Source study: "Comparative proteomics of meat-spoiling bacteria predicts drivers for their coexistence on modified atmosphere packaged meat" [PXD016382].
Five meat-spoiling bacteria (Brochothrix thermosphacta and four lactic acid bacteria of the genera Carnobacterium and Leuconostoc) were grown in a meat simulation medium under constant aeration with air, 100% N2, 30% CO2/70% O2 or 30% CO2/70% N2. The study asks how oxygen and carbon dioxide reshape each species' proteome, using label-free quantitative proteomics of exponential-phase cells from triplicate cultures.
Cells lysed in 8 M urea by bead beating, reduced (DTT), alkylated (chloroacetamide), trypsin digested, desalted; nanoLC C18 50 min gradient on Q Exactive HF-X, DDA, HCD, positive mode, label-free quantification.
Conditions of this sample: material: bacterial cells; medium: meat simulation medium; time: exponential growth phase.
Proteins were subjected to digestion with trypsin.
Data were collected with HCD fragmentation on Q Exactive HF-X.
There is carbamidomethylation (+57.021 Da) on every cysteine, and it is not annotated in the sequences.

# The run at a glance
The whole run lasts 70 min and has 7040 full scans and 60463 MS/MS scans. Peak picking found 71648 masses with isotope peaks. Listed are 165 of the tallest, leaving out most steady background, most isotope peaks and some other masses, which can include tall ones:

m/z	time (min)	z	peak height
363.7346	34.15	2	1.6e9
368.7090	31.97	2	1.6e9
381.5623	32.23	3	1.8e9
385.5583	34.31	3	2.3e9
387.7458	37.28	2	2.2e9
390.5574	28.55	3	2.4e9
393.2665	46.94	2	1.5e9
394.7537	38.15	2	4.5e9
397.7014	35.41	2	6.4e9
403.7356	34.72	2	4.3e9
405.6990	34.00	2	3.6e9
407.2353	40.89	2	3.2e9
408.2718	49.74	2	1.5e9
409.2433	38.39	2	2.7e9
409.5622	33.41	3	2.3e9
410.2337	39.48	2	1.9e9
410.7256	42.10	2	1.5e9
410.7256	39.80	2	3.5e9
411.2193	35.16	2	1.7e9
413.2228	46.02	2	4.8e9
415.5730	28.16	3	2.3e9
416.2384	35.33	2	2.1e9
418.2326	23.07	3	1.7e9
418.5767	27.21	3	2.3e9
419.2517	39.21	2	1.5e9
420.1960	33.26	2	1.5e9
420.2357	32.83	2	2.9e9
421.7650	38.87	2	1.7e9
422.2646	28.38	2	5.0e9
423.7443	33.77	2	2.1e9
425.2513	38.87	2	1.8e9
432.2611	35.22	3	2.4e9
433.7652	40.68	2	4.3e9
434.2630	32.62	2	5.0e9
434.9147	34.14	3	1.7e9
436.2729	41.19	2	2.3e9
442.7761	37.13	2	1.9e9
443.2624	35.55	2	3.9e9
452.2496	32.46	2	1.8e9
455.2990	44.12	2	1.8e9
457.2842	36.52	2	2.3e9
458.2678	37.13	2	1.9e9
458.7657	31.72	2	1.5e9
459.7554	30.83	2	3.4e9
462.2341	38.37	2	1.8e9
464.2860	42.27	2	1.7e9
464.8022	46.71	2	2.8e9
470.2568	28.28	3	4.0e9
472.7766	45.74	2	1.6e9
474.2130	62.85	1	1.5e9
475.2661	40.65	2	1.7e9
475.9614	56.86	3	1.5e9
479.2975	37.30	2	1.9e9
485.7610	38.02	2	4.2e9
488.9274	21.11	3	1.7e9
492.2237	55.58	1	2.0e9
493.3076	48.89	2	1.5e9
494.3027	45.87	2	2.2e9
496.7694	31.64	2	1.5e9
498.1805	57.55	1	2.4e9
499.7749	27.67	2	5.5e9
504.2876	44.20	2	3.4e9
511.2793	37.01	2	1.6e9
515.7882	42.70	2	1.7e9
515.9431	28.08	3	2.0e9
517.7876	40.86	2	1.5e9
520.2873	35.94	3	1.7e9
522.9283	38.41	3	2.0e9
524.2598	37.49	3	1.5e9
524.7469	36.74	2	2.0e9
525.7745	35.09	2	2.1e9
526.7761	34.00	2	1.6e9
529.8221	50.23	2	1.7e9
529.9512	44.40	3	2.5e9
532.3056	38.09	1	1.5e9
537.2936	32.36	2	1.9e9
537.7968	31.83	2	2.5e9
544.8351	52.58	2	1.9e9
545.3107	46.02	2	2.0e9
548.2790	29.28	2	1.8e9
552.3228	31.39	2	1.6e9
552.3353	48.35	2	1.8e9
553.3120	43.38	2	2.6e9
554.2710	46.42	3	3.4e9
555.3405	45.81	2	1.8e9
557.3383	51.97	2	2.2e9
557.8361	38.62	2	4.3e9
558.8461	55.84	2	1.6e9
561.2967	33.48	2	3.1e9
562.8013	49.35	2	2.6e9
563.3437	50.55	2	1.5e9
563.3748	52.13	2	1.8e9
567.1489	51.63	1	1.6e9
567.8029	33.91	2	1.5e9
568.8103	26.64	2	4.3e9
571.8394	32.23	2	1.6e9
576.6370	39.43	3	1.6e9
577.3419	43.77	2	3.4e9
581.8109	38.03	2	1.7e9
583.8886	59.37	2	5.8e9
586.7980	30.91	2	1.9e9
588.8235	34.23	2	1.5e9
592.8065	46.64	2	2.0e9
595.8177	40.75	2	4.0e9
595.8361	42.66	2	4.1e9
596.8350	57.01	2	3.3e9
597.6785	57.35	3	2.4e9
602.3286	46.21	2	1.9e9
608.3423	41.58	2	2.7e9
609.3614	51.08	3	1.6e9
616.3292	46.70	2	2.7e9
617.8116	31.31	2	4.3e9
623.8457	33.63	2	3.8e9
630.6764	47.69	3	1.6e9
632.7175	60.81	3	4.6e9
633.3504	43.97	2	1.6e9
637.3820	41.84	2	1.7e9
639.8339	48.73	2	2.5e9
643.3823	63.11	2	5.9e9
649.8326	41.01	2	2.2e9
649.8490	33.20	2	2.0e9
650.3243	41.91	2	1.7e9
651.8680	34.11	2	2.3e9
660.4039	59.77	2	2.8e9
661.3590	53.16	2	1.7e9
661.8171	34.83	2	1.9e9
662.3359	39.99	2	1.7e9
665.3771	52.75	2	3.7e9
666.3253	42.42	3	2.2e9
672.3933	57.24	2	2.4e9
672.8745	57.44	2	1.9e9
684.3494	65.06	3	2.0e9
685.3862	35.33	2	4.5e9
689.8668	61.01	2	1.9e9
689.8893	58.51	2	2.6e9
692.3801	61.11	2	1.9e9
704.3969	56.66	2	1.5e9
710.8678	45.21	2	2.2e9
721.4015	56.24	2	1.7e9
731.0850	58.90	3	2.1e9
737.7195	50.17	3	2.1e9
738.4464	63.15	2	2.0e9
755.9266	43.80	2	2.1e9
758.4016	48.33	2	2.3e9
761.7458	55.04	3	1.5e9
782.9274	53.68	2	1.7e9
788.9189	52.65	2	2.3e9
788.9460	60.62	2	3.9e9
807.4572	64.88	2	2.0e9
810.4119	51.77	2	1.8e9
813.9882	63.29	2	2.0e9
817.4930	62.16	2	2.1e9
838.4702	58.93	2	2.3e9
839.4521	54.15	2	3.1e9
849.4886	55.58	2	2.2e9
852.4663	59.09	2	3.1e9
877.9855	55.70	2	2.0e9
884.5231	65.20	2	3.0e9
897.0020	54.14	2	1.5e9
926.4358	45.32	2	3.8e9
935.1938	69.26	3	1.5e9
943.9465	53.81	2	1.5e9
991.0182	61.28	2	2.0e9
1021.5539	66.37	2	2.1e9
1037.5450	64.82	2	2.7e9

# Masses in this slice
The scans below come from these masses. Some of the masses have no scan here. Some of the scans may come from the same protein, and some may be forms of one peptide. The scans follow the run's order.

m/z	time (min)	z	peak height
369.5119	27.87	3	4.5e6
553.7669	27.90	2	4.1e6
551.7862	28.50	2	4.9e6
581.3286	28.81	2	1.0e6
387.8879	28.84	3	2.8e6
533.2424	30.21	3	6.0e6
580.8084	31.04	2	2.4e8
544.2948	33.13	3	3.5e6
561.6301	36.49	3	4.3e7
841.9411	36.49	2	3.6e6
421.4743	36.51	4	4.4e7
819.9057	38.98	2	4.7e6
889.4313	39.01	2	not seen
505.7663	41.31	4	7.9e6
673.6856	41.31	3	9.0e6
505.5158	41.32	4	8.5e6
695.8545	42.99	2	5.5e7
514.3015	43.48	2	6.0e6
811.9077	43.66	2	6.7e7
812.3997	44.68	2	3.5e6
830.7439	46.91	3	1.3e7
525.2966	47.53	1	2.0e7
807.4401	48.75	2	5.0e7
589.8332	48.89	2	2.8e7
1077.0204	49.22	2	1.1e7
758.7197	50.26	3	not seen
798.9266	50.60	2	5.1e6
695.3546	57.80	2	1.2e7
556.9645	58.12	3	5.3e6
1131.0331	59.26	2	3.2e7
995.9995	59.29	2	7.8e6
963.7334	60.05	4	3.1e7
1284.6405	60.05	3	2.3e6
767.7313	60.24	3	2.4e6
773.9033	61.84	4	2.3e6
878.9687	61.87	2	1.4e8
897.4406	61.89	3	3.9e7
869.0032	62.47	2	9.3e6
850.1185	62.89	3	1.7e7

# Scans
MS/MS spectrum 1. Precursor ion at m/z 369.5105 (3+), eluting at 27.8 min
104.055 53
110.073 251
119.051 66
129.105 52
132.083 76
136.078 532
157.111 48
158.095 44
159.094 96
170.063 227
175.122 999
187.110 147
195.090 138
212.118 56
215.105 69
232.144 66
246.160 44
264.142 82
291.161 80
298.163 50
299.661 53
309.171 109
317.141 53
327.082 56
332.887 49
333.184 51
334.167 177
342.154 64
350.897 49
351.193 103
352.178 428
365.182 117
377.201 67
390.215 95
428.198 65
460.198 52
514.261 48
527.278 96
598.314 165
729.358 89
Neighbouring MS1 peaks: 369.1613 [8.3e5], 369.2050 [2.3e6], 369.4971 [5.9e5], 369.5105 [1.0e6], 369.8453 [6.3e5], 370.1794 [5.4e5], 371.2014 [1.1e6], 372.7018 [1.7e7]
Possible identities:
* YDVMAHSQR, 0.99
Protein: DUF1722 domain-containing protein (CNY62_05120, A0A1D2LNU4)
Annotation: [(175.122, "y1"), (136.078, "Imm-Y"), (110.073, "Imm-H"), (598.314, "y5"), (187.110, "int DV-CO"), (365.182, "y6++"), (527.278, "y4"), (390.215, "y3"), (729.358, "y6"), (264.142, "y4++"), (215.105, "int DV"), (104.055, "Imm-M"), (299.661, "y5++"), (157.111, "y1-H2O"), (158.095, "y1-NH3")]

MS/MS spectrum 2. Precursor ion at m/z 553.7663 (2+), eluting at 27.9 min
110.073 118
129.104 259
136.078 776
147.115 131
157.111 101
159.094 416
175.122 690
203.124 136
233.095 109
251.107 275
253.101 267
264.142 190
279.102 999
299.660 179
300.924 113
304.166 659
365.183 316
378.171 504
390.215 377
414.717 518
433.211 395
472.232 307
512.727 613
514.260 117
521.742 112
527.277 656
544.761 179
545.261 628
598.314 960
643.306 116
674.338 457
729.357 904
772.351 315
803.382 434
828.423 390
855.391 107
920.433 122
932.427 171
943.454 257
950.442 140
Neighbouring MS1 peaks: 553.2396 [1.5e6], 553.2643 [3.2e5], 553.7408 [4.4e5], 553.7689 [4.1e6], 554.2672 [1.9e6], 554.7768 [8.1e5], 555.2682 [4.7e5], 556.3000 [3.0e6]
The same neutral mass as scan 1, at another charge and at about the same time. The peaks in common include that scan's y1, y3, y4, y4++, y5, y5++, y6 and y6++.
Possible identities:
* YDVMAHSQR, 0.99
Protein: DUF1722 domain-containing protein (CNY62_05120, A0A1D2LNU4)
Annotation: [(279.102, "b2"), (598.314, "y5"), (729.357, "y6"), (136.078, "Imm-Y"), (175.122, "y1"), (527.277, "y4"), (414.717, "y7++"), (378.171, "b3"), (828.423, "y7"), (390.215, "y3"), (365.183, "y6++"), (472.232, "y8++"), (251.107, "a2"), (943.454, "y8"), (264.142, "y4++"), (299.660, "y5++"), (544.761, "precursor-H2O++"), (110.073, "Imm-H"), (157.111, "y1-H2O")]
Likely also present: RGLMTDEER (2+, m/z 553.78): y2 304.166, y3 433.211, b6 674.338, b7 803.382, b8 932.427, y8 950.442

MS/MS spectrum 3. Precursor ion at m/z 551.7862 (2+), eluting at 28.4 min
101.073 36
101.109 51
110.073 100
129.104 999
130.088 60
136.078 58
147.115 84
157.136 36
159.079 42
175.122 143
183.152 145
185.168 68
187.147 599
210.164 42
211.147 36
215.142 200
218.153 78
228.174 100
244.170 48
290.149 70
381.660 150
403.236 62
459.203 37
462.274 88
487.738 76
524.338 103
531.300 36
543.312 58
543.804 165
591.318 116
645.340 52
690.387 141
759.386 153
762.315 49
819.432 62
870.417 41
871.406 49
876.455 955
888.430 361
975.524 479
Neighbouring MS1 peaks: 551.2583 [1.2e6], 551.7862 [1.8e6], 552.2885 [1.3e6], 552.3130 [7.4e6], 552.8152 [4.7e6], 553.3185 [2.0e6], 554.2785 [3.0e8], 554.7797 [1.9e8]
Possible identities:
* TLENNQIDR, 0.99
Protein: Redox-sensing transcriptional repressor Rex (rex, A0A291BVY3)
Annotation: [(187.147, "a2"), (888.430, "y7"), (215.142, "b2"), (759.386, "y6"), (175.122, "y1"), (290.149, "y2"), (403.236, "y3"), (645.340, "y5"), (871.406, "y7-NH3"), (870.417, "y7-H2O"), (101.073, "Imm-Q"), (531.300, "y4")]
Likely also present: KVGEVESISR (2+, m/z 552.31): b2 228.174, y4 462.274, y5 591.318, y6 690.387, y7 819.432, y8 876.455, y9 975.524

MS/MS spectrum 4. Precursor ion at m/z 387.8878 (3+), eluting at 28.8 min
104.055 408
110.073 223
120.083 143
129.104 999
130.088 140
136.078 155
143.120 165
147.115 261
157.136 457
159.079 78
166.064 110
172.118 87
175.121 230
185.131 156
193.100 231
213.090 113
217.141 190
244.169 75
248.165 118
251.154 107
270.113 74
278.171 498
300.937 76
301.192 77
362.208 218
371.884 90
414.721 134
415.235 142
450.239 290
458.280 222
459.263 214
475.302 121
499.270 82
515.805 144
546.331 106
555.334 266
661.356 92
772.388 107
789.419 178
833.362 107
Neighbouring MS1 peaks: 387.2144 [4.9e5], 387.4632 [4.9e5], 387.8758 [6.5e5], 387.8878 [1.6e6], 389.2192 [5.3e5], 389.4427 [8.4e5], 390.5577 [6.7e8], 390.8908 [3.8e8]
Possible identities:
* MLKQDALNTK, 0.99
Protein: DNA polymerase III clamp loader delta' subunit (holB, A0A2X0Q3U7)
Annotation: [(129.104, "y1-H2O"), (104.055, "Imm-M"), (147.115, "y1"), (362.208, "y3"), (459.263, "y8++"), (217.141, "a2"), (789.419, "y7"), (515.805, "y9++"), (130.088, "y1-NH3"), (248.165, "y2"), (772.388, "y7-NH3"), (546.331, "y5"), (661.356, "y6"), (499.270, "b9-H2O++")]

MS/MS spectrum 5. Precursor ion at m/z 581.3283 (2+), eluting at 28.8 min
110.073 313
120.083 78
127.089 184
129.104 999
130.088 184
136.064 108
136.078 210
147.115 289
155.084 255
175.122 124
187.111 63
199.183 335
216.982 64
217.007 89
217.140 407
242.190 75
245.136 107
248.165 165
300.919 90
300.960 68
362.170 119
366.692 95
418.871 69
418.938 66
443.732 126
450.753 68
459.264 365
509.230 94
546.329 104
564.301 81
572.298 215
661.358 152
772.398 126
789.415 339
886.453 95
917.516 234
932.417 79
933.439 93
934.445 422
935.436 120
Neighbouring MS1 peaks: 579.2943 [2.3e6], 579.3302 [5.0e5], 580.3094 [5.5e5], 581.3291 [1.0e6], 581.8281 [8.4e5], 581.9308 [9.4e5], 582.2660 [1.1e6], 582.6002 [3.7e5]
Same neutral mass as scan 4, at another charge and at about the same time. Recurring here: that scan's y1, y2, y5, y6, y7 and y8++.
Possible identities:
* MLKQDALNTK, 0.99
Protein: DNA polymerase III clamp loader delta' subunit (holB, A0A2X0Q3U7)
Annotation: [(129.104, "y1-H2O"), (217.140, "a2"), (459.264, "y8++"), (789.415, "y7"), (147.115, "y1"), (917.516, "y8"), (130.088, "y1-NH3"), (248.165, "y2"), (661.358, "y6"), (772.398, "y7-NH3"), (245.136, "b2"), (546.329, "y5"), (450.753, "y8-NH3++")]

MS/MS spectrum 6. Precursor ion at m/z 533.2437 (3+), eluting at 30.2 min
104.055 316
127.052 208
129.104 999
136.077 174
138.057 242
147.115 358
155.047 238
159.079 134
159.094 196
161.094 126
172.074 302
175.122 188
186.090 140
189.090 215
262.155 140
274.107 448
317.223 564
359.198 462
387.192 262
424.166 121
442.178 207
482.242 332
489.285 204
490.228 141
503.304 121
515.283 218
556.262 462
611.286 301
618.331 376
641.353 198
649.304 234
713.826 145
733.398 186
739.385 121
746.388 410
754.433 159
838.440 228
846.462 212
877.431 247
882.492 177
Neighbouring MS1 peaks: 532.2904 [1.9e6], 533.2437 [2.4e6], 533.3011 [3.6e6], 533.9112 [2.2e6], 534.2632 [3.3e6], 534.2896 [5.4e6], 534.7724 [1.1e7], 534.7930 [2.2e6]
Possible identities:
* GNEWNEEKEGSYR, 0.99
Protein: DUF1722 domain-containing protein (CNY62_05120, A0A1D2LNU4)
Annotation: [(556.262, "y9++"), (274.107, "int EGS"), (482.242, "y4"), (172.074, "b2"), (611.286, "y5"), (387.192, "int EEK"), (155.047, "b2-NH3"), (649.304, "y10++"), (159.094, "Imm-W"), (175.122, "y1"), (136.077, "Imm-Y"), (713.826, "y11++"), (739.385, "y6")]

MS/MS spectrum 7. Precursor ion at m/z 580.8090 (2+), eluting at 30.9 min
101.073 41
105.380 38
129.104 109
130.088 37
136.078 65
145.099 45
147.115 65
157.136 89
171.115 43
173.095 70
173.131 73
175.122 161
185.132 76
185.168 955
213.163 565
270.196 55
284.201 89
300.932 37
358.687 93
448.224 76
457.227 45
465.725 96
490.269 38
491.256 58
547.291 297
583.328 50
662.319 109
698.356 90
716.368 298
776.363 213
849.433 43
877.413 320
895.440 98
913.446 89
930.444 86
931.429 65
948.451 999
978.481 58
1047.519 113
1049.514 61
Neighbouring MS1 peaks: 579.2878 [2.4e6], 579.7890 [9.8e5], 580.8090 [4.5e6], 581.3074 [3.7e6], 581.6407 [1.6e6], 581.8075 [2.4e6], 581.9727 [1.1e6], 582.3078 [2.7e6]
Possible identities:
* IVATNDGSLDR, 0.99
Protein: Leucine--tRNA ligase (leuS, A0A1D2L472)
Annotation: [(948.451, "y9"), (185.168, "a2"), (213.163, "b2"), (877.413, "y8"), (547.291, "y5"), (776.363, "y7"), (175.122, "y1"), (1047.519, "y10"), (662.319, "y6"), (465.725, "y9-H2O++"), (284.201, "b3"), (930.444, "y9-H2O"), (173.095, "int AT"), (931.429, "y9-NH3"), (145.099, "int AT-CO"), (171.115, "int VA"), (490.269, "y4")]
Likely also present: RIPTDDQSLPQSQEK (3+, m/z 581.30): y1 147.115, b2 270.196, y4 491.256, b5 583.328, b6 698.356, y6 716.368, b8 913.446

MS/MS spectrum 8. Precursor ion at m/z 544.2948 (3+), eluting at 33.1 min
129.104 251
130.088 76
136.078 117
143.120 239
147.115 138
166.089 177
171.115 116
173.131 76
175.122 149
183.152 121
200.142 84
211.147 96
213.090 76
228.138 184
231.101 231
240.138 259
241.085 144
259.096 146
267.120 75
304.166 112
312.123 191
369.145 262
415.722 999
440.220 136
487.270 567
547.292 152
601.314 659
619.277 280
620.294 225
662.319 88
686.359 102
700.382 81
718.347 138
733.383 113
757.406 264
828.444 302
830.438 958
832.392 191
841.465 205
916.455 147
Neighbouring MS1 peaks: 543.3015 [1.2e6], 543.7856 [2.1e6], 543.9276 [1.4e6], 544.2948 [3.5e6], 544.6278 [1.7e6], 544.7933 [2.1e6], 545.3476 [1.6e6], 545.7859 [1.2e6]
Compared with scan 7, the neutral mass is about 470.26 Da heavier. The peaks in common include scan 7's y1, y5 and y6.
Possible identities:
* VQDKIVATNDGSLDR, 0.90
Protein: Leucine--tRNA ligase (leuS, A0A1D2L472)
Annotation: [(228.138, "b2"), (547.292, "y5"), (175.122, "y1"), (662.319, "y6"), (200.142, "a2")]

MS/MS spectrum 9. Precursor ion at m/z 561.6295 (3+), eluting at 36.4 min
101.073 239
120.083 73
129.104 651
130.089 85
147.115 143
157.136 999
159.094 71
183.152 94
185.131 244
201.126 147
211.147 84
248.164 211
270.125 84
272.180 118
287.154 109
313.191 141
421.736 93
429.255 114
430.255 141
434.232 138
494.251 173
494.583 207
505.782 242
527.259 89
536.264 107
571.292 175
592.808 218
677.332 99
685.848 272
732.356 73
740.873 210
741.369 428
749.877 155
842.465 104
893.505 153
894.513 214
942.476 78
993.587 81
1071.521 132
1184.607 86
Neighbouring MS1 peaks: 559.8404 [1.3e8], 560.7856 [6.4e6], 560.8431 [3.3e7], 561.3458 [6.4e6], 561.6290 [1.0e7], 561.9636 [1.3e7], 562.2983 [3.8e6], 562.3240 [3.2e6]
Possible identities:
* AIQWLEENKHGETK, 0.99
Protein: Leucine--tRNA ligase (leuS, A0A1D2L472)
Annotation: [(157.136, "a2"), (129.104, "y1-H2O"), (741.369, "y12-NH3++"), (685.848, "y11++"), (185.131, "b2"), (101.073, "Imm-Q"), (592.808, "y10++"), (248.164, "y2"), (740.873, "y12-H2O++"), (571.292, "y5"), (749.877, "y12++"), (147.115, "y1"), (313.191, "b3"), (434.232, "y4"), (1071.521, "y9"), (536.264, "y9++"), (677.332, "y11-NH3++"), (527.259, "y9-H2O++"), (1184.607, "y10"), (130.089, "y1-NH3"), (942.476, "y8"), (159.094, "Imm-W")]

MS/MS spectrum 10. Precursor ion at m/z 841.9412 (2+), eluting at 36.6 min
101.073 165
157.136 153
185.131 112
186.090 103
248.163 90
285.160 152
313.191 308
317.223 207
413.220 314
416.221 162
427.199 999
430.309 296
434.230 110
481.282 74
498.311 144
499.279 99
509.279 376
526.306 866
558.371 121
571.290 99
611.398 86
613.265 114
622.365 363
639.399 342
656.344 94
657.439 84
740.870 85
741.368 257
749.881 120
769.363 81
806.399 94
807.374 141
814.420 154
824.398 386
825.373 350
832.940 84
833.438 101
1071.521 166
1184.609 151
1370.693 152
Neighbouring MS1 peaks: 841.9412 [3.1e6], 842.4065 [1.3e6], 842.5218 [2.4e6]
Same neutral mass as scan 9, at another charge and at about the same time. Shared peaks include scan 9's b2, b3, y2, y4, y5, y9, y10 and y12++.
Possible identities:
* AIQWLEENKHGETK, 0.99
Protein: Leucine--tRNA ligase (leuS, A0A1D2L472)
Annotation: [(313.191, "b3"), (741.368, "y12-NH3++"), (1071.521, "y9"), (101.073, "Imm-Q"), (416.221, "y4-H2O"), (157.136, "a2"), (1370.693, "y11"), (1184.609, "y10"), (749.881, "y12++"), (185.131, "b2"), (434.230, "y4"), (833.438, "precursor-H2O++ isotope"), (571.290, "y5"), (499.279, "b4"), (248.163, "y2"), (740.870, "y12-H2O++"), (832.940, "precursor-H2O++")]

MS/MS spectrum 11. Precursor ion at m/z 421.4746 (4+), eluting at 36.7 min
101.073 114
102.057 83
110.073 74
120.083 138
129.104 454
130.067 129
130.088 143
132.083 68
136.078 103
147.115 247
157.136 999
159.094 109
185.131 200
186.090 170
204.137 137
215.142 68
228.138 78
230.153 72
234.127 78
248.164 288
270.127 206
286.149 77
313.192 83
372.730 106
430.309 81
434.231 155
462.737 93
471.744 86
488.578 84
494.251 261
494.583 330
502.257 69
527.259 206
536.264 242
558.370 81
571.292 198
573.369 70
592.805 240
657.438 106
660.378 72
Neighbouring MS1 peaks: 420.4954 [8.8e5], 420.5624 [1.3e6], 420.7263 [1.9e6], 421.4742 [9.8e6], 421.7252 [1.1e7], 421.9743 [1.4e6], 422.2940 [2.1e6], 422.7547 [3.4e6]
The same neutral mass as scan 10, at another charge and at about the same time. The peaks in common include that scan's b2, b3, y2, y4 and y5.
Possible identities:
* AIQWLEENKHGETK, 0.99
Protein: Leucine--tRNA ligase (leuS, A0A1D2L472)
Annotation: [(157.136, "a2"), (129.104, "y1-H2O"), (248.164, "y2"), (147.115, "y1"), (536.264, "y9++"), (592.805, "y10++"), (527.259, "y9-H2O++"), (185.131, "b2"), (571.292, "y5"), (434.231, "y4"), (130.088, "y1-NH3"), (101.073, "Imm-Q"), (159.094, "Imm-W"), (462.737, "y8-H2O++"), (471.744, "y8++"), (313.192, "b3"), (102.057, "Imm-E"), (286.149, "y5++"), (110.073, "Imm-H"), (230.153, "y2-H2O")]

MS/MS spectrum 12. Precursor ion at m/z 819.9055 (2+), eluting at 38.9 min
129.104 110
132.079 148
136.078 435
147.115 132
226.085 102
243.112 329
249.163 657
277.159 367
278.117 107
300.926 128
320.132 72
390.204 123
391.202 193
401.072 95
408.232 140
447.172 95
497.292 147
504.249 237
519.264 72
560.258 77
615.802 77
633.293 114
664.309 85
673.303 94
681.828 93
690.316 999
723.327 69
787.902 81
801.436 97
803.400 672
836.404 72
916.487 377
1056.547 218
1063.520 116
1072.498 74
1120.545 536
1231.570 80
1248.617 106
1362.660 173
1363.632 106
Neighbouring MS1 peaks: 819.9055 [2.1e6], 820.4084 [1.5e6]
Possible identities:
* LYNQGM[+15.9949]ILGENNEK, 0.99
Protein: Leucine--tRNA ligase (leuS, A0A1D2L472)
Annotation: [(690.316, "y6"), (803.400, "y7"), (249.163, "a2"), (1120.545, "y10"), (136.078, "Imm-Y"), (916.487, "y8"), (277.159, "b2"), (243.112, "int NQ"), (504.249, "y4"), (1056.547, "y10-CH4SO"), (391.202, "b3"), (1362.660, "y12"), (147.115, "y1"), (390.204, "y3"), (1063.520, "y9"), (633.293, "y5"), (129.104, "y1-H2O"), (278.117, "int YN"), (1248.617, "y11"), (447.172, "int NQGM[+15.9949]"), (681.828, "y12++"), (787.902, "precursor-CH4SO++"), (1231.570, "y11-NH3"), (615.802, "y11-H2O++"), (519.264, "b4"), (836.404, "b7"), (723.327, "b6")]

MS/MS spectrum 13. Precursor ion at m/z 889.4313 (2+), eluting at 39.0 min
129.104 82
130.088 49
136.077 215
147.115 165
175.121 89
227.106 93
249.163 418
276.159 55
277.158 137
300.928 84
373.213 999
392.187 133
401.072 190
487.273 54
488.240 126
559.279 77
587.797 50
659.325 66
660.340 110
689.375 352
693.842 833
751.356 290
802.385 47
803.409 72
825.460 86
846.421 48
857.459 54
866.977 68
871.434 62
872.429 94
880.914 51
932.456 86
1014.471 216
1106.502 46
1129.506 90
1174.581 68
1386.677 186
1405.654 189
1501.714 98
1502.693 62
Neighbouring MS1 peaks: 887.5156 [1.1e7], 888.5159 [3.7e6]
Possible identities:
* YIDPDNKEMLADPEK, 0.99
Protein: Leucine--tRNA ligase (leuS, A0A1D2L472)
Annotation: [(373.213, "y3"), (693.842, "y12++"), (249.163, "a2"), (751.356, "y13++"), (136.077, "Imm-Y"), (1405.654, "b12"), (1386.677, "y12"), (147.115, "y1"), (277.158, "b2"), (392.187, "b3"), (488.240, "y4"), (1501.714, "y13"), (227.106, "int PE"), (932.456, "y8"), (129.104, "y1-H2O"), (559.279, "y5"), (803.409, "y7"), (1174.581, "y10"), (1502.693, "b13"), (276.159, "y2"), (880.914, "precursor-NH3++"), (587.797, "y10++"), (130.088, "y1-NH3"), (846.421, "b7"), (1106.502, "b9")]

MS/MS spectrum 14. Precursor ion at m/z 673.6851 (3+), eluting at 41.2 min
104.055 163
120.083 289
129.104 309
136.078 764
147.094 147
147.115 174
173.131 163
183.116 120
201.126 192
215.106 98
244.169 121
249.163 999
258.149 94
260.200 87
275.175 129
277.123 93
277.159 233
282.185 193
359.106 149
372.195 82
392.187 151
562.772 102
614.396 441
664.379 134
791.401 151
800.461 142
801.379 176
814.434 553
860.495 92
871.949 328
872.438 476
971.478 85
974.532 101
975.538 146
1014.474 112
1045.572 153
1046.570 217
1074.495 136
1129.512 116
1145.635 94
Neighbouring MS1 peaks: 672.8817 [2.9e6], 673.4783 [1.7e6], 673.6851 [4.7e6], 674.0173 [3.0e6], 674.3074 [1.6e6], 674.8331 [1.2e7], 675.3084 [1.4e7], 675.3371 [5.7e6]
Against scan 13, the neutral mass is about 241.19 Da heavier. The peaks in common include that scan's b2, b3 and y1. Shifted by that mass, divided by the ion's charge: that scan's y3 to 614.396 (y5 here), y5 to 800.461 (y7 here), y12++ to 814.434 (y14++ here), y13++ to 871.949 (y15++ here).
Possible identities:
* YIDPDNKEMLADPEKLK, 0.90
Protein: Leucine--tRNA ligase (leuS, A0A1D2L472)
Annotation: [(249.163, "a2"), (136.078, "Imm-Y"), (814.434, "y14++"), (614.396, "y5"), (871.949, "y15++"), (129.104, "y1-H2O"), (277.159, "b2"), (147.115, "y1"), (104.055, "Imm-M"), (392.187, "b3"), (800.461, "y7"), (258.149, "int KE"), (260.200, "y2"), (372.195, "int NKE")]

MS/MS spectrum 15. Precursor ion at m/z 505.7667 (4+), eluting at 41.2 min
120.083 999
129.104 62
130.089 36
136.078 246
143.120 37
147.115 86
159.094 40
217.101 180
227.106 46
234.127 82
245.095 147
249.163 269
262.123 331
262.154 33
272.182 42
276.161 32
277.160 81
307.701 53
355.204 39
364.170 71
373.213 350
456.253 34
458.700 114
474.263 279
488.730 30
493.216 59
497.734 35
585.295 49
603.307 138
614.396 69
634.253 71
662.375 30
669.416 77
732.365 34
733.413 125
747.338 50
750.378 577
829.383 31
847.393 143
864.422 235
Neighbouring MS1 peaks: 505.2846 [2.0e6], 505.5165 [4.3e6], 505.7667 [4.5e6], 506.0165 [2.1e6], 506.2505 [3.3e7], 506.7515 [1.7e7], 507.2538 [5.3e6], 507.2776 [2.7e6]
Possible identities: unidentified

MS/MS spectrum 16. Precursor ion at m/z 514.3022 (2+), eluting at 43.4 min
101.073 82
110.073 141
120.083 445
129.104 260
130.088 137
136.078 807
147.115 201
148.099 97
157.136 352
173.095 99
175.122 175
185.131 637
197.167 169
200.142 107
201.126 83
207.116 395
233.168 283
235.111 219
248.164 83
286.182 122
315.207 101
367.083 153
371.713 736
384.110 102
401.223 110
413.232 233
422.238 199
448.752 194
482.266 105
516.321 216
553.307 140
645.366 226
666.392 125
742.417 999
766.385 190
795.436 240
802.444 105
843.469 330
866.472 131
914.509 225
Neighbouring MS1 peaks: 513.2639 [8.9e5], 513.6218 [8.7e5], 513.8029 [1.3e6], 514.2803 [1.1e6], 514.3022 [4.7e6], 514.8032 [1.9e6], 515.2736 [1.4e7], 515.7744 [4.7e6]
Possible identities:
* IATPEELVR, 0.99
Protein: DUF1722 domain-containing protein (CNY62_05120, A0A1D2LNU4)
Annotation: [(742.417, "y6"), (371.713, "y6++"), (185.131, "b2"), (157.136, "a2"), (843.469, "y7"), (413.232, "y7-H2O++"), (645.366, "y5"), (914.509, "y8"), (516.321, "y4"), (422.238, "y7++"), (448.752, "y8-H2O++"), (175.122, "y1"), (286.182, "b3"), (173.095, "int AT")]
Likely also present: YAELASFTK (2+, m/z 515.27): y1 147.115, b2 235.111, y2 248.164, y4 482.266, y5 553.307, y6 666.392, y7 795.436, y8 866.472

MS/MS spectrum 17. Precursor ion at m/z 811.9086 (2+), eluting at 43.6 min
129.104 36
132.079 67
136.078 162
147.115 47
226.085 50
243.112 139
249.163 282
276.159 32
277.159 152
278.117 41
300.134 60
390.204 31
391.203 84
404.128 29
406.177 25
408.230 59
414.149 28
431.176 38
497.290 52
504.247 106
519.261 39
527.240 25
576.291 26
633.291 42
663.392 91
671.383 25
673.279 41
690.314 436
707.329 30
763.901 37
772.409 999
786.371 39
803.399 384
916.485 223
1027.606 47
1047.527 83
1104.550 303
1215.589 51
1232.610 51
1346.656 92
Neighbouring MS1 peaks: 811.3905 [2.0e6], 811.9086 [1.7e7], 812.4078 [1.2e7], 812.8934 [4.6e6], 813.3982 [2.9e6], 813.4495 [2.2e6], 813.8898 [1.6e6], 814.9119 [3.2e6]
Relative to scan 12, the neutral mass is about 15.99 Da lighter. The peaks in common include scan 12's b4, y1, y3, y4, y5, y6, y7 and y8. Shifted by that mass: that scan's b6 to 707.329, y9 to 1047.527, y10 to 1104.550, y11 to 1232.610, y12 to 1346.656.
Possible identities:
* LYNQGMILGENNEK, 0.99
Protein: Leucine--tRNA ligase (leuS, A0A1D2L472)
Annotation: [(690.314, "y6"), (803.399, "y7"), (1104.550, "y10"), (249.163, "a2"), (916.485, "y8"), (136.078, "Imm-Y"), (277.159, "b2"), (243.112, "int NQ"), (504.247, "y4"), (1346.656, "y12"), (391.203, "b3"), (1047.527, "y9"), (300.134, "int NQG"), (1232.610, "y11"), (1215.589, "b11-H2O"), (147.115, "y1"), (633.291, "y5"), (278.117, "int YN"), (786.371, "y7-NH3"), (519.261, "b4"), (431.176, "int NQGM"), (129.104, "y1-H2O"), (276.159, "y2"), (390.204, "y3"), (707.329, "b6"), (576.291, "b5"), (406.177, "int YNQ")]

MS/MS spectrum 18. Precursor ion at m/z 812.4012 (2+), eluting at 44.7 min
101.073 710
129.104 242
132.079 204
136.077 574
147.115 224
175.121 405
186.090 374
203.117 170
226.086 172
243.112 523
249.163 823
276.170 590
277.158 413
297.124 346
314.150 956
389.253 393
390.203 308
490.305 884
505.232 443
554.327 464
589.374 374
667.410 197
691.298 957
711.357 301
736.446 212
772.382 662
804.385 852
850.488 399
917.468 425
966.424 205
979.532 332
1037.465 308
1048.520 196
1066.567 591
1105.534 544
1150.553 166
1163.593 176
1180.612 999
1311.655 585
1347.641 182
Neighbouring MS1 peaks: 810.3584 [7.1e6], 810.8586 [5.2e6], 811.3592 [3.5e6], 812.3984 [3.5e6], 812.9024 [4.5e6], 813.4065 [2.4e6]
Compared with scan 17, the neutral mass is about 0.99 Da heavier. Shared peaks include that scan's b2, y1 and y3. Moved by the same mass: scan 17's y4 to 505.232, y6 to 691.298, y7 to 804.385, y8 to 917.468, y9 to 1048.520.
Possible identities:
* LYNQGMILGEN[+0.9840]NEK, 0.98
Protein: Leucine--tRNA ligase (leuS, A0A1D2L472)
Annotation: [(691.298, "y6"), (804.385, "y7"), (249.163, "a2"), (101.073, "Imm-Q"), (136.077, "Imm-Y"), (1105.534, "y10"), (505.232, "y4"), (917.468, "y8"), (277.158, "b2"), (390.203, "y3"), (129.104, "y1-H2O"), (147.115, "y1"), (1048.520, "y9"), (1347.641, "y12")]

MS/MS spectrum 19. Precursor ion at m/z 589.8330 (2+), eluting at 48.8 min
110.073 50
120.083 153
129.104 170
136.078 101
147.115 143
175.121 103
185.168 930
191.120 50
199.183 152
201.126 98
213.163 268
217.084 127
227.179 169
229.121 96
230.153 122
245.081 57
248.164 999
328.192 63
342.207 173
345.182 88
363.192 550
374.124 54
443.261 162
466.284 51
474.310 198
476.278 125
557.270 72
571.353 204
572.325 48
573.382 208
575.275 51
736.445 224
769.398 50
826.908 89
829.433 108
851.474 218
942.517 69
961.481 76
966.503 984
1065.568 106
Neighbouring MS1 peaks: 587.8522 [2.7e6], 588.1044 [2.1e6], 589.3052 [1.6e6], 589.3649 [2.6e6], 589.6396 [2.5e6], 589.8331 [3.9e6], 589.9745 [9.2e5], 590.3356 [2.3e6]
Possible identities:
* LVDDYVSVIR, 0.99
Protein: Pur operon repressor (purR, A0A1D2KF66)
Annotation: [(966.503, "y8"), (185.168, "a2"), (213.163, "b2"), (736.445, "y6"), (851.474, "y7"), (573.382, "y5"), (474.310, "y4"), (1065.568, "y9"), (175.121, "y1"), (136.078, "Imm-Y"), (328.192, "b3")]

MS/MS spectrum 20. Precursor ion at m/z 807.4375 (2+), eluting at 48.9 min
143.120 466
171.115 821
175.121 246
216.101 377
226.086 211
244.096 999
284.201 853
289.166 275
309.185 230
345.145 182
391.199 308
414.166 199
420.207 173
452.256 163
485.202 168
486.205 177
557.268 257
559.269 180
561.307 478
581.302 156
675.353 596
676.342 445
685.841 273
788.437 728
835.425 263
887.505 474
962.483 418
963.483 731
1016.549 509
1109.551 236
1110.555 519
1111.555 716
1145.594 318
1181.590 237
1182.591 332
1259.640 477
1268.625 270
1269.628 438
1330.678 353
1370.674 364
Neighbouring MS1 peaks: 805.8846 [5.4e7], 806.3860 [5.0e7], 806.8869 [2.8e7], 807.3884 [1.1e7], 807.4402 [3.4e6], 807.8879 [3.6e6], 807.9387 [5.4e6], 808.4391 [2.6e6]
Possible identities:
* AVLANEEVINGLSER, 0.99
Protein: Leucine--tRNA ligase (leuS, A0A1D2L472)
Annotation: [(284.201, "b3"), (171.115, "b2"), (788.437, "y7"), (675.353, "y6"), (1016.549, "y9"), (561.307, "y5"), (1259.640, "y11"), (887.505, "y8"), (143.120, "a2"), (1330.678, "y12"), (1145.594, "y10"), (391.199, "y3"), (175.121, "y1"), (452.256, "b5-NH3"), (581.302, "b6-NH3")]
Likely also present: NETSAFGAYLHMGGR (2+, m/z 805.88): b2 244.096, y3 289.166, b3 345.145, y4 420.207, y5 557.268

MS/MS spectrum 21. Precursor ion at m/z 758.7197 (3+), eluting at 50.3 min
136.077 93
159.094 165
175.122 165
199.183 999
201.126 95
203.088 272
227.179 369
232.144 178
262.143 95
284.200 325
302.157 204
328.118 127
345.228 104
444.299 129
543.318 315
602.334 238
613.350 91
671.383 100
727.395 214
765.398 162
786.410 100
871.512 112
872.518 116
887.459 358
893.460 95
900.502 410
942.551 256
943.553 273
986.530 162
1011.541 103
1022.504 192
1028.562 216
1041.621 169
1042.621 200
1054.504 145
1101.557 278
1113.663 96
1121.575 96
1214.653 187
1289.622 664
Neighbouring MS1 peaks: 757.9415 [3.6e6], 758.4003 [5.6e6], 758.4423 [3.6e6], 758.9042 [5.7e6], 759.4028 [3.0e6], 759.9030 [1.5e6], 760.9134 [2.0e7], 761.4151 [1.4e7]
Possible identities:
* SRGNVVNPDDVVEQYGADALR, 0.90
Protein: Leucine--tRNA ligase (leuS, A0A1D2L472)
Annotation: [(602.334, "y6"), (727.395, "b7"), (1022.504, "y9"), (175.122, "y1"), (765.398, "y7"), (1054.504, "b10"), (1121.575, "y10"), (893.460, "y8"), (136.077, "Imm-Y"), (613.350, "b6")]
Likely also present: IIGMDVTDQPALDK (2+, m/z 758.40): b2 227.179, y2 262.143, b3 284.200, y5 543.318, y6 671.383, y7 786.410, y8 887.459, y9 986.530, y10 1101.557, y12 1289.622

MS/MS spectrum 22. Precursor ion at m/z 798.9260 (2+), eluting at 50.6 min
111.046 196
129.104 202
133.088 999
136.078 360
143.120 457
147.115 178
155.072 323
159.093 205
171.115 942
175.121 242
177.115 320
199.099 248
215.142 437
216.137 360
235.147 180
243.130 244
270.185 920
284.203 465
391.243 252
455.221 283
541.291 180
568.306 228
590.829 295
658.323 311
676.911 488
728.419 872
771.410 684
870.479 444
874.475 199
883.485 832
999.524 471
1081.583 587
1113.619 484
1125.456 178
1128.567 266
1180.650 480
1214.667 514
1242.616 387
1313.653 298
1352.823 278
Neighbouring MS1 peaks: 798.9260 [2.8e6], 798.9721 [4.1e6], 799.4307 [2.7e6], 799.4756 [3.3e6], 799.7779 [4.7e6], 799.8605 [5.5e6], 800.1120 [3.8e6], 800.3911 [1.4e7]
Against scan 20, the neutral mass is about 17.02 Da lighter. Recurring here: scan 20's b2, b3 and y1. Shifted by that mass: that scan's y6 to 658.323, y7 to 771.410, y8 to 870.479, y9 to 999.524, y10 to 1128.567.
Possible identities:
* AVLANEEVIN[-17.0265]GLSER, 0.70
Protein: Leucine--tRNA ligase (leuS, A0A1D2L472), if the peptide is right
Annotation: [(171.115, "b2"), (771.410, "y7"), (999.524, "y9"), (284.203, "b3"), (143.120, "a2"), (870.479, "y8"), (1242.616, "y11"), (658.323, "y6"), (1313.653, "y12"), (1128.567, "y10"), (175.121, "y1")]

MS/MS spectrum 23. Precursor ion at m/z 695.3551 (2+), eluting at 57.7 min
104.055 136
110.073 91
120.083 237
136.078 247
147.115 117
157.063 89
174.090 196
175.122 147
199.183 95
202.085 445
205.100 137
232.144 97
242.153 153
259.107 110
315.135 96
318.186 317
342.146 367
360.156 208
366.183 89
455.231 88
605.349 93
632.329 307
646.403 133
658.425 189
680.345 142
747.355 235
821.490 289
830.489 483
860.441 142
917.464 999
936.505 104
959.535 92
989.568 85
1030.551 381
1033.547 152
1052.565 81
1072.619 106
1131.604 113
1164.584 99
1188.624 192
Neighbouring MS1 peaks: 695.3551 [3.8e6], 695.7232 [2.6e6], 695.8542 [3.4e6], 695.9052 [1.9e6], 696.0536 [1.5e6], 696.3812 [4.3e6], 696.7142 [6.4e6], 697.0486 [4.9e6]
Possible identities:
* NSGTIGLDFYFR, 0.99
Protein: DoxX family protein (BTBSAS_100003, A0A2X0QCK2)
Annotation: [(917.464, "y7"), (202.085, "b2"), (1030.551, "y8"), (342.146, "b4-H2O"), (632.329, "y4"), (136.078, "Imm-Y"), (120.083, "Imm-F"), (747.355, "y5"), (360.156, "b4"), (174.090, "a2"), (1188.624, "y10"), (175.122, "y1"), (860.441, "y6"), (1131.604, "y9"), (259.107, "b3"), (455.231, "b5-H2O")]

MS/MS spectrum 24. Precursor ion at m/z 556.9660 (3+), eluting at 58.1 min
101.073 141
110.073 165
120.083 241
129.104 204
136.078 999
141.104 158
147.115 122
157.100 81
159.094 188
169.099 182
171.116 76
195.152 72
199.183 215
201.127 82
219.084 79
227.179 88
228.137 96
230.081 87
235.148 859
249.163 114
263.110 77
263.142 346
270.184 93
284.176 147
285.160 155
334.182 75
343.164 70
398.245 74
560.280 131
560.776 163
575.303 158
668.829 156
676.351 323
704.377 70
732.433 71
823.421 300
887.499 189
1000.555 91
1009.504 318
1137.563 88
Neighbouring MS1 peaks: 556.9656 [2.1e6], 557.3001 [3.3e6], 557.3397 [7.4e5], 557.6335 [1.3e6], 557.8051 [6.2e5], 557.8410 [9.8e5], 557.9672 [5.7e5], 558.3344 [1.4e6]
Possible identities:
* VYLGVQWFTSGFHK, 0.99
Protein: DoxX family protein (BTBSAS_100003, A0A2X0QCK2)
Annotation: [(136.078, "Imm-Y"), (235.148, "a2"), (263.142, "b2"), (676.351, "y6"), (1009.504, "y8"), (823.421, "y7"), (120.083, "Imm-F"), (129.104, "y1-H2O"), (159.094, "Imm-W"), (110.073, "Imm-H"), (560.776, "y9-NH3++"), (575.303, "y5"), (285.160, "int GVQ"), (284.176, "y2"), (101.073, "Imm-Q"), (560.280, "y9-H2O++"), (147.115, "y1"), (228.137, "int VQ"), (270.184, "int LGV"), (1137.563, "y9"), (157.100, "int GV"), (171.116, "int LG"), (334.182, "int YLG"), (398.245, "int LGVQ")]

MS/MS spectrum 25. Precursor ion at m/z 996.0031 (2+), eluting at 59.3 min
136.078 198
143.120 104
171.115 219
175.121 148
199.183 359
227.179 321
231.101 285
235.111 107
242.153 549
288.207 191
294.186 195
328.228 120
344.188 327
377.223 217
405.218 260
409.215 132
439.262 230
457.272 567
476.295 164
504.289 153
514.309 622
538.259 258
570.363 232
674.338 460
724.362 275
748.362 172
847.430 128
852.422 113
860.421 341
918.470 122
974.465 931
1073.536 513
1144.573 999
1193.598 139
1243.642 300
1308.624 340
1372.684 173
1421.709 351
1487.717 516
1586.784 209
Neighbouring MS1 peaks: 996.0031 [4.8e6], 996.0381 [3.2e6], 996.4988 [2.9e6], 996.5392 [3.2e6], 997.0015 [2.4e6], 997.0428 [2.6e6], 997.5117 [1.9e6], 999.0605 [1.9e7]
Possible identities:
* GLAYVDEVAVNWCPELR, 0.99
Protein: Leucine--tRNA ligase (leuS, A0A1D2L472)
Annotation: [(1144.573, "y9"), (974.465, "y7"), (514.309, "y4"), (242.153, "b3"), (1487.717, "y12"), (1073.536, "y8"), (674.338, "y5"), (860.421, "y6"), (1243.642, "y10"), (405.218, "b4"), (171.115, "b2"), (377.223, "a4"), (1586.784, "y13"), (136.078, "Imm-Y"), (288.207, "y2"), (1372.684, "y11"), (748.362, "b7"), (476.295, "a5"), (504.289, "b5"), (175.121, "y1"), (847.430, "b8"), (918.470, "b9"), (235.111, "int AY"), (143.120, "a2")]

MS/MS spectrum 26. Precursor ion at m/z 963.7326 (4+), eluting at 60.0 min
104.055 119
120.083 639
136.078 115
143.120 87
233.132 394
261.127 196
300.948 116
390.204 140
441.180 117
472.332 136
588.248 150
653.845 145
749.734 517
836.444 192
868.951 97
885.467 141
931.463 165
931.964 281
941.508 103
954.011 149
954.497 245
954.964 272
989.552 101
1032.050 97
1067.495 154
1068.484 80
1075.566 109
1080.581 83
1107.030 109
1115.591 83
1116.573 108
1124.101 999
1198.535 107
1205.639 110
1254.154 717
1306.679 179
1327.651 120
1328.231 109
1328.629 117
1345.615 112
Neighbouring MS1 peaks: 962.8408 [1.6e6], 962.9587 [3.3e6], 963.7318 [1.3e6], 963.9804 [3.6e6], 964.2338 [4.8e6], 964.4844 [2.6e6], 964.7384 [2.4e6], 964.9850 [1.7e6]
Possible identities:
* GGTAGNFYALDMFPYPSGVGLHVGHPEGYTATDILAR, 0.90
Protein: Leucine--tRNA ligase (leuS, A0A1D2L472)
Annotation: [(1124.101, "y22++"), (1254.154, "y24++"), (120.083, "Imm-F"), (749.734, "y22+++"), (233.132, "int PY-CO"), (261.127, "int PY"), (836.444, "y24+++"), (1306.679, "y12"), (1067.495, "b11"), (588.248, "b7-NH3"), (954.011, "y18++"), (653.845, "y12++"), (885.467, "y25+++"), (472.332, "y4"), (104.055, "Imm-M"), (441.180, "b6-NH3"), (136.078, "Imm-Y"), (1345.615, "b13"), (1205.639, "y23++"), (1075.566, "y21++"), (1198.535, "b12"), (1032.050, "y20++"), (868.951, "y16++"), (1115.591, "y22-NH3++"), (1080.581, "y10")]

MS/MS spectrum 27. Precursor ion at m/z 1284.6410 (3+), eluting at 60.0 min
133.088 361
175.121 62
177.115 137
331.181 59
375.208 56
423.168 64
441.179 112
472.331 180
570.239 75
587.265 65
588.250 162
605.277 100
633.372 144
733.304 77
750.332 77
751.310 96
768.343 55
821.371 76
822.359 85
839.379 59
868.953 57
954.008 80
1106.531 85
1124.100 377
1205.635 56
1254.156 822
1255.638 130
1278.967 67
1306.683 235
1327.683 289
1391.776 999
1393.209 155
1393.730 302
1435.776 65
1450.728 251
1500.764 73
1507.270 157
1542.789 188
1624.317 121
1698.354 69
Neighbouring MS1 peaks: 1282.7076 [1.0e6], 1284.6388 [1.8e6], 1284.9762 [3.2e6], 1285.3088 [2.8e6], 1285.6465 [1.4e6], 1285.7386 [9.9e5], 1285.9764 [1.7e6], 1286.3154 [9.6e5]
Same neutral mass as scan 26, at another charge and at about the same time. The peaks in common include scan 26's y4, y12, y16++, y18++, y22++, y23++ and y24++.
Possible identities:
* GGTAGNFYALDMFPYPSGVGLHVGHPEGYTATDILAR, 0.90
Protein: Leucine--tRNA ligase (leuS, A0A1D2L472)
Annotation: [(1254.156, "y24++"), (1124.100, "y22++"), (1327.683, "y25++"), (1450.728, "y27++"), (1306.683, "y12"), (1542.789, "y29++"), (472.331, "y4"), (588.250, "b7-NH3"), (1507.270, "y28++"), (1393.209, "y26++"), (1624.317, "y30++"), (441.179, "b6-NH3"), (605.277, "b7"), (751.310, "b8-NH3"), (822.359, "b9-NH3"), (954.008, "y18++"), (750.332, "b8-H2O"), (821.371, "b9-H2O"), (1500.764, "y14"), (1278.967, "precursor-NH3+++"), (587.265, "b7-H2O"), (175.121, "y1"), (839.379, "b9"), (868.953, "y16++"), (1205.635, "y23++"), (768.343, "b8")]

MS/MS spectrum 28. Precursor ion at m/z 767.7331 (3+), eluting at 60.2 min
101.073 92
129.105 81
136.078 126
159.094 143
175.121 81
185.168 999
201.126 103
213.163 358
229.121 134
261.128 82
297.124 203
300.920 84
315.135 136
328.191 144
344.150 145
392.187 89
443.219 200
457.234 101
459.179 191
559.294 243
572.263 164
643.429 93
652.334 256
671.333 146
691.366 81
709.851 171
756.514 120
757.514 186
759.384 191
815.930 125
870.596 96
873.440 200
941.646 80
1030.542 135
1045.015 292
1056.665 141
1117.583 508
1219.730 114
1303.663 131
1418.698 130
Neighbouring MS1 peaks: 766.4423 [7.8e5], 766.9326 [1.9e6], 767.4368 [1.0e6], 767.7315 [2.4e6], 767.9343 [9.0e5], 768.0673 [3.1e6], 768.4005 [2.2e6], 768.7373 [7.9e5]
Possible identities:
* LVDDLDLVDWPESIKEMQR, 0.99
Protein: Leucine--tRNA ligase (leuS, A0A1D2L472)
Annotation: [(185.168, "a2"), (1117.583, "y9"), (213.163, "b2"), (1045.015, "y17++"), (652.334, "y10++"), (559.294, "y9++"), (443.219, "b4"), (873.440, "y14++"), (459.179, "int DDLD"), (759.384, "y12++"), (709.851, "y11++"), (671.333, "b6"), (344.150, "int DDL"), (328.191, "b3"), (159.094, "Imm-W"), (229.121, "int DL"), (1303.663, "y10"), (1418.698, "y11"), (815.930, "y13++"), (201.126, "int SI"), (457.234, "int DLDL"), (101.073, "Imm-Q"), (691.366, "y5"), (175.121, "y1")]

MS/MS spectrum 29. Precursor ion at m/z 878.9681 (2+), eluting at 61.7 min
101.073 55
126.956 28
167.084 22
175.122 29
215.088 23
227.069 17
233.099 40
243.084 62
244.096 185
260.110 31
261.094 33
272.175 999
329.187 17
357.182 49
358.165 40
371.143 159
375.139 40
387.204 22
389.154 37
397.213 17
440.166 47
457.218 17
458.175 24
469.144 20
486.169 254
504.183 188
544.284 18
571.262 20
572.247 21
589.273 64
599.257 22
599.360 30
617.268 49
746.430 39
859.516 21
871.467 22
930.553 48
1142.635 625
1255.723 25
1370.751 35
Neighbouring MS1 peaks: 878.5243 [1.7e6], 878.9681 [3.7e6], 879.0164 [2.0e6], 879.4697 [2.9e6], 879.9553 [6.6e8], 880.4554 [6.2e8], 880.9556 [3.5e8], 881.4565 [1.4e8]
Possible identities:
* LVDDLDLVDWPESIK, 0.60
Protein: Leucine--tRNA ligase (leuS, A0A1D2L472), if the peptide is right
Annotation: nothing assigned

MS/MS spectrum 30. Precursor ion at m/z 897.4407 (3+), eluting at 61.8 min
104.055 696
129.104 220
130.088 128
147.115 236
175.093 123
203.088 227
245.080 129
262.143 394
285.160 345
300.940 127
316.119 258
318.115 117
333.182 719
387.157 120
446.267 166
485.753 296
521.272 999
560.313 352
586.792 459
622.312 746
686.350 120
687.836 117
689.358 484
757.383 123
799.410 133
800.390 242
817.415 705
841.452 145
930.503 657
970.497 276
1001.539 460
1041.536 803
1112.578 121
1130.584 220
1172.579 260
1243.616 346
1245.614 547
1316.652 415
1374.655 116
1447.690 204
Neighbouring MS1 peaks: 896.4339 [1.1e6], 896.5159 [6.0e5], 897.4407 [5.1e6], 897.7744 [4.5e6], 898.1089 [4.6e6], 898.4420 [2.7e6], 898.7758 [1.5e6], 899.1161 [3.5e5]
Possible identities:
* NGLAKDELEAMAMADEAIQENIADK, 0.99
Protein: Leucine--tRNA ligase (leuS, A0A1D2L472)
Annotation: [(521.272, "b10++"), (1041.536, "b10"), (622.312, "b12++"), (333.182, "y3"), (817.415, "y7"), (104.055, "Imm-M"), (930.503, "y8"), (1245.614, "y11"), (689.358, "y6"), (1001.539, "y9"), (586.792, "b11++"), (1316.652, "y12"), (262.143, "y2"), (560.313, "y5"), (1243.616, "b12"), (285.160, "b3"), (485.753, "b9++"), (970.497, "b9"), (1172.579, "b11"), (316.119, "int ADE"), (800.390, "y7-NH3"), (147.115, "y1"), (203.088, "int AM"), (129.104, "y1-H2O"), (1130.584, "y10"), (1447.690, "y13"), (446.267, "y4"), (841.452, "b8"), (799.410, "y7-H2O"), (245.080, "int DE"), (130.088, "y1-NH3"), (175.093, "int AM-CO"), (1112.578, "y10-H2O"), (387.157, "int ADEA"), (687.836, "b13++"), (318.115, "int MAD"), (1374.655, "b13")]

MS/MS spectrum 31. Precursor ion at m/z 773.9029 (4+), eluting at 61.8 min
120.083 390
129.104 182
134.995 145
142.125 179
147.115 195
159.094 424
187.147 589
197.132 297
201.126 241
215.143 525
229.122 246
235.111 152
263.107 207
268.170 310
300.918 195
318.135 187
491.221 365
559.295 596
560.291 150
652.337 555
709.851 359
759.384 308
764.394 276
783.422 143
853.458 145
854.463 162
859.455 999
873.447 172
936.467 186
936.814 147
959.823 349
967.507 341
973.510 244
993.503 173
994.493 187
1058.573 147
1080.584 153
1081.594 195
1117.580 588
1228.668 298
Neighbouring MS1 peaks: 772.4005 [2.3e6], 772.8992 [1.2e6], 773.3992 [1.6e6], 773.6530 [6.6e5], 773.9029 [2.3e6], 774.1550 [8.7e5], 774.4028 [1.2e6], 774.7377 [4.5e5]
Possible identities:
* ITAYADRLVDDLDLVDWPESIKEMQR picked at isotope +1, 0.90
Protein: Leucine--tRNA ligase (leuS, A0A1D2L472)
Annotation: [(559.295, "y9++"), (187.147, "a2"), (1117.580, "y9"), (652.337, "y10++"), (215.143, "b2"), (159.094, "Imm-W"), (709.851, "y11++"), (959.823, "y24+++"), (268.170, "b3-H2O"), (759.384, "y12++"), (197.132, "b2-H2O"), (229.122, "int DL"), (201.126, "int SI"), (993.503, "y25+++"), (873.447, "y14++"), (235.111, "int AY")]

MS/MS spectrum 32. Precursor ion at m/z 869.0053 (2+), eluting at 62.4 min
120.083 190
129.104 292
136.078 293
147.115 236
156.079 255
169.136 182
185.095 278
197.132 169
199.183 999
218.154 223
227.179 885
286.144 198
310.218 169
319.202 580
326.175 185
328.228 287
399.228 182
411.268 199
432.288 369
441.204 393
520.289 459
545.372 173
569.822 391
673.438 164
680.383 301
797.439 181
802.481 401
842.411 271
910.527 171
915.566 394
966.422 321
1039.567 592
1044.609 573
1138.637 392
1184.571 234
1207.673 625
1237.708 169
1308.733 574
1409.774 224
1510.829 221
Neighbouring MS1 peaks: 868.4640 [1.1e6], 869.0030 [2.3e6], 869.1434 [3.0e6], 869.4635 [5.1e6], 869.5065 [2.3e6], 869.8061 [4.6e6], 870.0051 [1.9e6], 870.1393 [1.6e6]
Possible identities:
* LLTTTYEIEQILTAK, 0.90
Protein: DNA polymerase III clamp loader delta' subunit (holB, A0A2X0Q3U7)
Annotation: [(199.183, "a2"), (227.179, "b2"), (1207.673, "y10"), (319.202, "y3"), (1308.733, "y11"), (1044.609, "y9"), (802.481, "y7"), (915.566, "y8"), (432.288, "y4"), (136.078, "Imm-Y"), (129.104, "y1-H2O"), (328.228, "b3"), (147.115, "y1"), (1409.774, "y12"), (218.154, "y2"), (1510.829, "y13"), (411.268, "b4-H2O"), (545.372, "y5"), (310.218, "b3-H2O"), (673.438, "y6")]

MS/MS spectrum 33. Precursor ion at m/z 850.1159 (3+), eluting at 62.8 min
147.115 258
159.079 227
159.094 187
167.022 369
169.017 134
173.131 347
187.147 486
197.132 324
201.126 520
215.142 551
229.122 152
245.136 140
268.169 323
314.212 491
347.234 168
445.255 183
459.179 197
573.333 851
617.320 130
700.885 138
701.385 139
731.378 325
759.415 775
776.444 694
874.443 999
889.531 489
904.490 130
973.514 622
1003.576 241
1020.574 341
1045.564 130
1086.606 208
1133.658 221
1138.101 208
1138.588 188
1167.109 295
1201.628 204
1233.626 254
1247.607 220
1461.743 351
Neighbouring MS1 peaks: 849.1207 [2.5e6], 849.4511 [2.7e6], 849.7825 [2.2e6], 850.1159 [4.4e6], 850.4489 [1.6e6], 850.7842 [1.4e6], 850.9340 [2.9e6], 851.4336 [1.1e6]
Possible identities:
* ITAYADRLVDDLDLVDWPESIK picked at isotope +1, 0.99
Protein: Leucine--tRNA ligase (leuS, A0A1D2L472)
Annotation: [(874.443, "y7"), (573.333, "y5"), (759.415, "y6"), (973.514, "y8"), (215.142, "b2"), (201.126, "int SI"), (187.147, "a2"), (1461.743, "b13"), (173.131, "int SI-CO"), (731.378, "b13++"), (197.132, "b2-H2O"), (268.169, "b3-H2O"), (1167.109, "y20++"), (147.115, "y1"), (1233.626, "b11"), (1003.576, "b9"), (1086.606, "y9"), (1201.628, "y10"), (459.179, "int DDLD"), (159.094, "Imm-W"), (347.234, "y3"), (229.122, "int DL"), (617.320, "b11++")]

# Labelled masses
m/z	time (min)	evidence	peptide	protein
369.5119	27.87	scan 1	YDVMAHSQR	DUF1722 domain-containing protein (A0A1D2LNU4)
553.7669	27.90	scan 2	YDVMAHSQR	DUF1722 domain-containing protein (A0A1D2LNU4)
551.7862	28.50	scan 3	TLENNQIDR	rex
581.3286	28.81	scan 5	MLKQDALNTK	holB
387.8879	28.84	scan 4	MLKQDALNTK	holB
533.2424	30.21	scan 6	GNEWNEEKEGSYR	DUF1722 domain-containing protein (A0A1D2LNU4)
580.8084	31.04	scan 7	IVATNDGSLDR	leuS
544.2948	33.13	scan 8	VQDKIVATNDGSLDR	leuS
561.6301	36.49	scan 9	AIQWLEENKHGETK	leuS
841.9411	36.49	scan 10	AIQWLEENKHGETK	leuS
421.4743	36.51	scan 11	AIQWLEENKHGETK	leuS
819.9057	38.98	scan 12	LYNQGM[+15.9949]ILGENNEK	leuS
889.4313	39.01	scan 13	YIDPDNKEMLADPEK	leuS
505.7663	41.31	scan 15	unlabelled	-
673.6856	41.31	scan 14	YIDPDNKEMLADPEKLK	leuS
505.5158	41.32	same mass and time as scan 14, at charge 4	YIDPDNKEMLADPEKLK	leuS
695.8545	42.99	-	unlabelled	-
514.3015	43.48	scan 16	IATPEELVR	DUF1722 domain-containing protein (A0A1D2LNU4)
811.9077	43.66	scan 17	LYNQGMILGENNEK	leuS
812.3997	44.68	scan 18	LYNQGMILGEN[+0.9840]NEK	leuS
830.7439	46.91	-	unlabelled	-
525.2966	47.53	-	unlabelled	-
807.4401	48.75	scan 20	AVLANEEVINGLSER	leuS
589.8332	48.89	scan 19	LVDDYVSVIR	purR
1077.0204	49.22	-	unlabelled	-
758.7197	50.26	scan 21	SRGNVVNPDDVVEQYGADALR	leuS
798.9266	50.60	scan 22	AVLANEEVIN[-17.0265]GLSER (uncertain)	leuS, if the peptide is right
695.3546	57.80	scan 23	NSGTIGLDFYFR	DoxX family protein (A0A2X0QCK2)
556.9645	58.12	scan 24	VYLGVQWFTSGFHK	DoxX family protein (A0A2X0QCK2)
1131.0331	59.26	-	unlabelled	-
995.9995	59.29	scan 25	GLAYVDEVAVNWCPELR	leuS
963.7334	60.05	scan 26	GGTAGNFYALDMFPYPSGVGLHVGHPEGYTATDILAR	leuS
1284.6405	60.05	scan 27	GGTAGNFYALDMFPYPSGVGLHVGHPEGYTATDILAR	leuS
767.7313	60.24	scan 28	LVDDLDLVDWPESIKEMQR	leuS
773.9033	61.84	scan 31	ITAYADRLVDDLDLVDWPESIKEMQR picked at isotope +1	leuS
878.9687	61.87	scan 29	LVDDLDLVDWPESIK (uncertain)	leuS, if the peptide is right
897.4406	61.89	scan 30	NGLAKDELEAMAMADEAIQENIADK	leuS
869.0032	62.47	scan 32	LLTTTYEIEQILTAK	holB
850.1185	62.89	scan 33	ITAYADRLVDDLDLVDWPESIK picked at isotope +1	leuS

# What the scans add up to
- Scans 1, 2, 6 and 16: 3 peptides of DUF1722 domain-containing protein (CNY62_05120, A0A1D2LNU4). These scans cover residues 16-24, 35-47 and 77-85 of its 130 residues.
- Scans 4, 5 and 32: 2 peptides of DNA polymerase III clamp loader delta' subunit (holB, A0A2X0Q3U7). These scans cover residues 283-307 of its 332 residues.
- Scans 7, 8, 9, 10, 11, 12, 13, 14, 17, 18, 20, 21, 25, 26, 27, 28, 30, 31 and 33: 14 peptides of Leucine--tRNA ligase (leuS, A0A1D2L472). These scans cover residues 27-63, 146-177, 194-219, 394-407, 503-519, 563-576, 580-600, 642-656 and 763-787 of its 805 residues. Scans 22 and 29 may belong here too.
- Scans 23 and 24: 2 peptides of DoxX family protein (BTBSAS_100003, A0A2X0QCK2). These scans cover residues 20-33 and 141-152 of its 166 residues.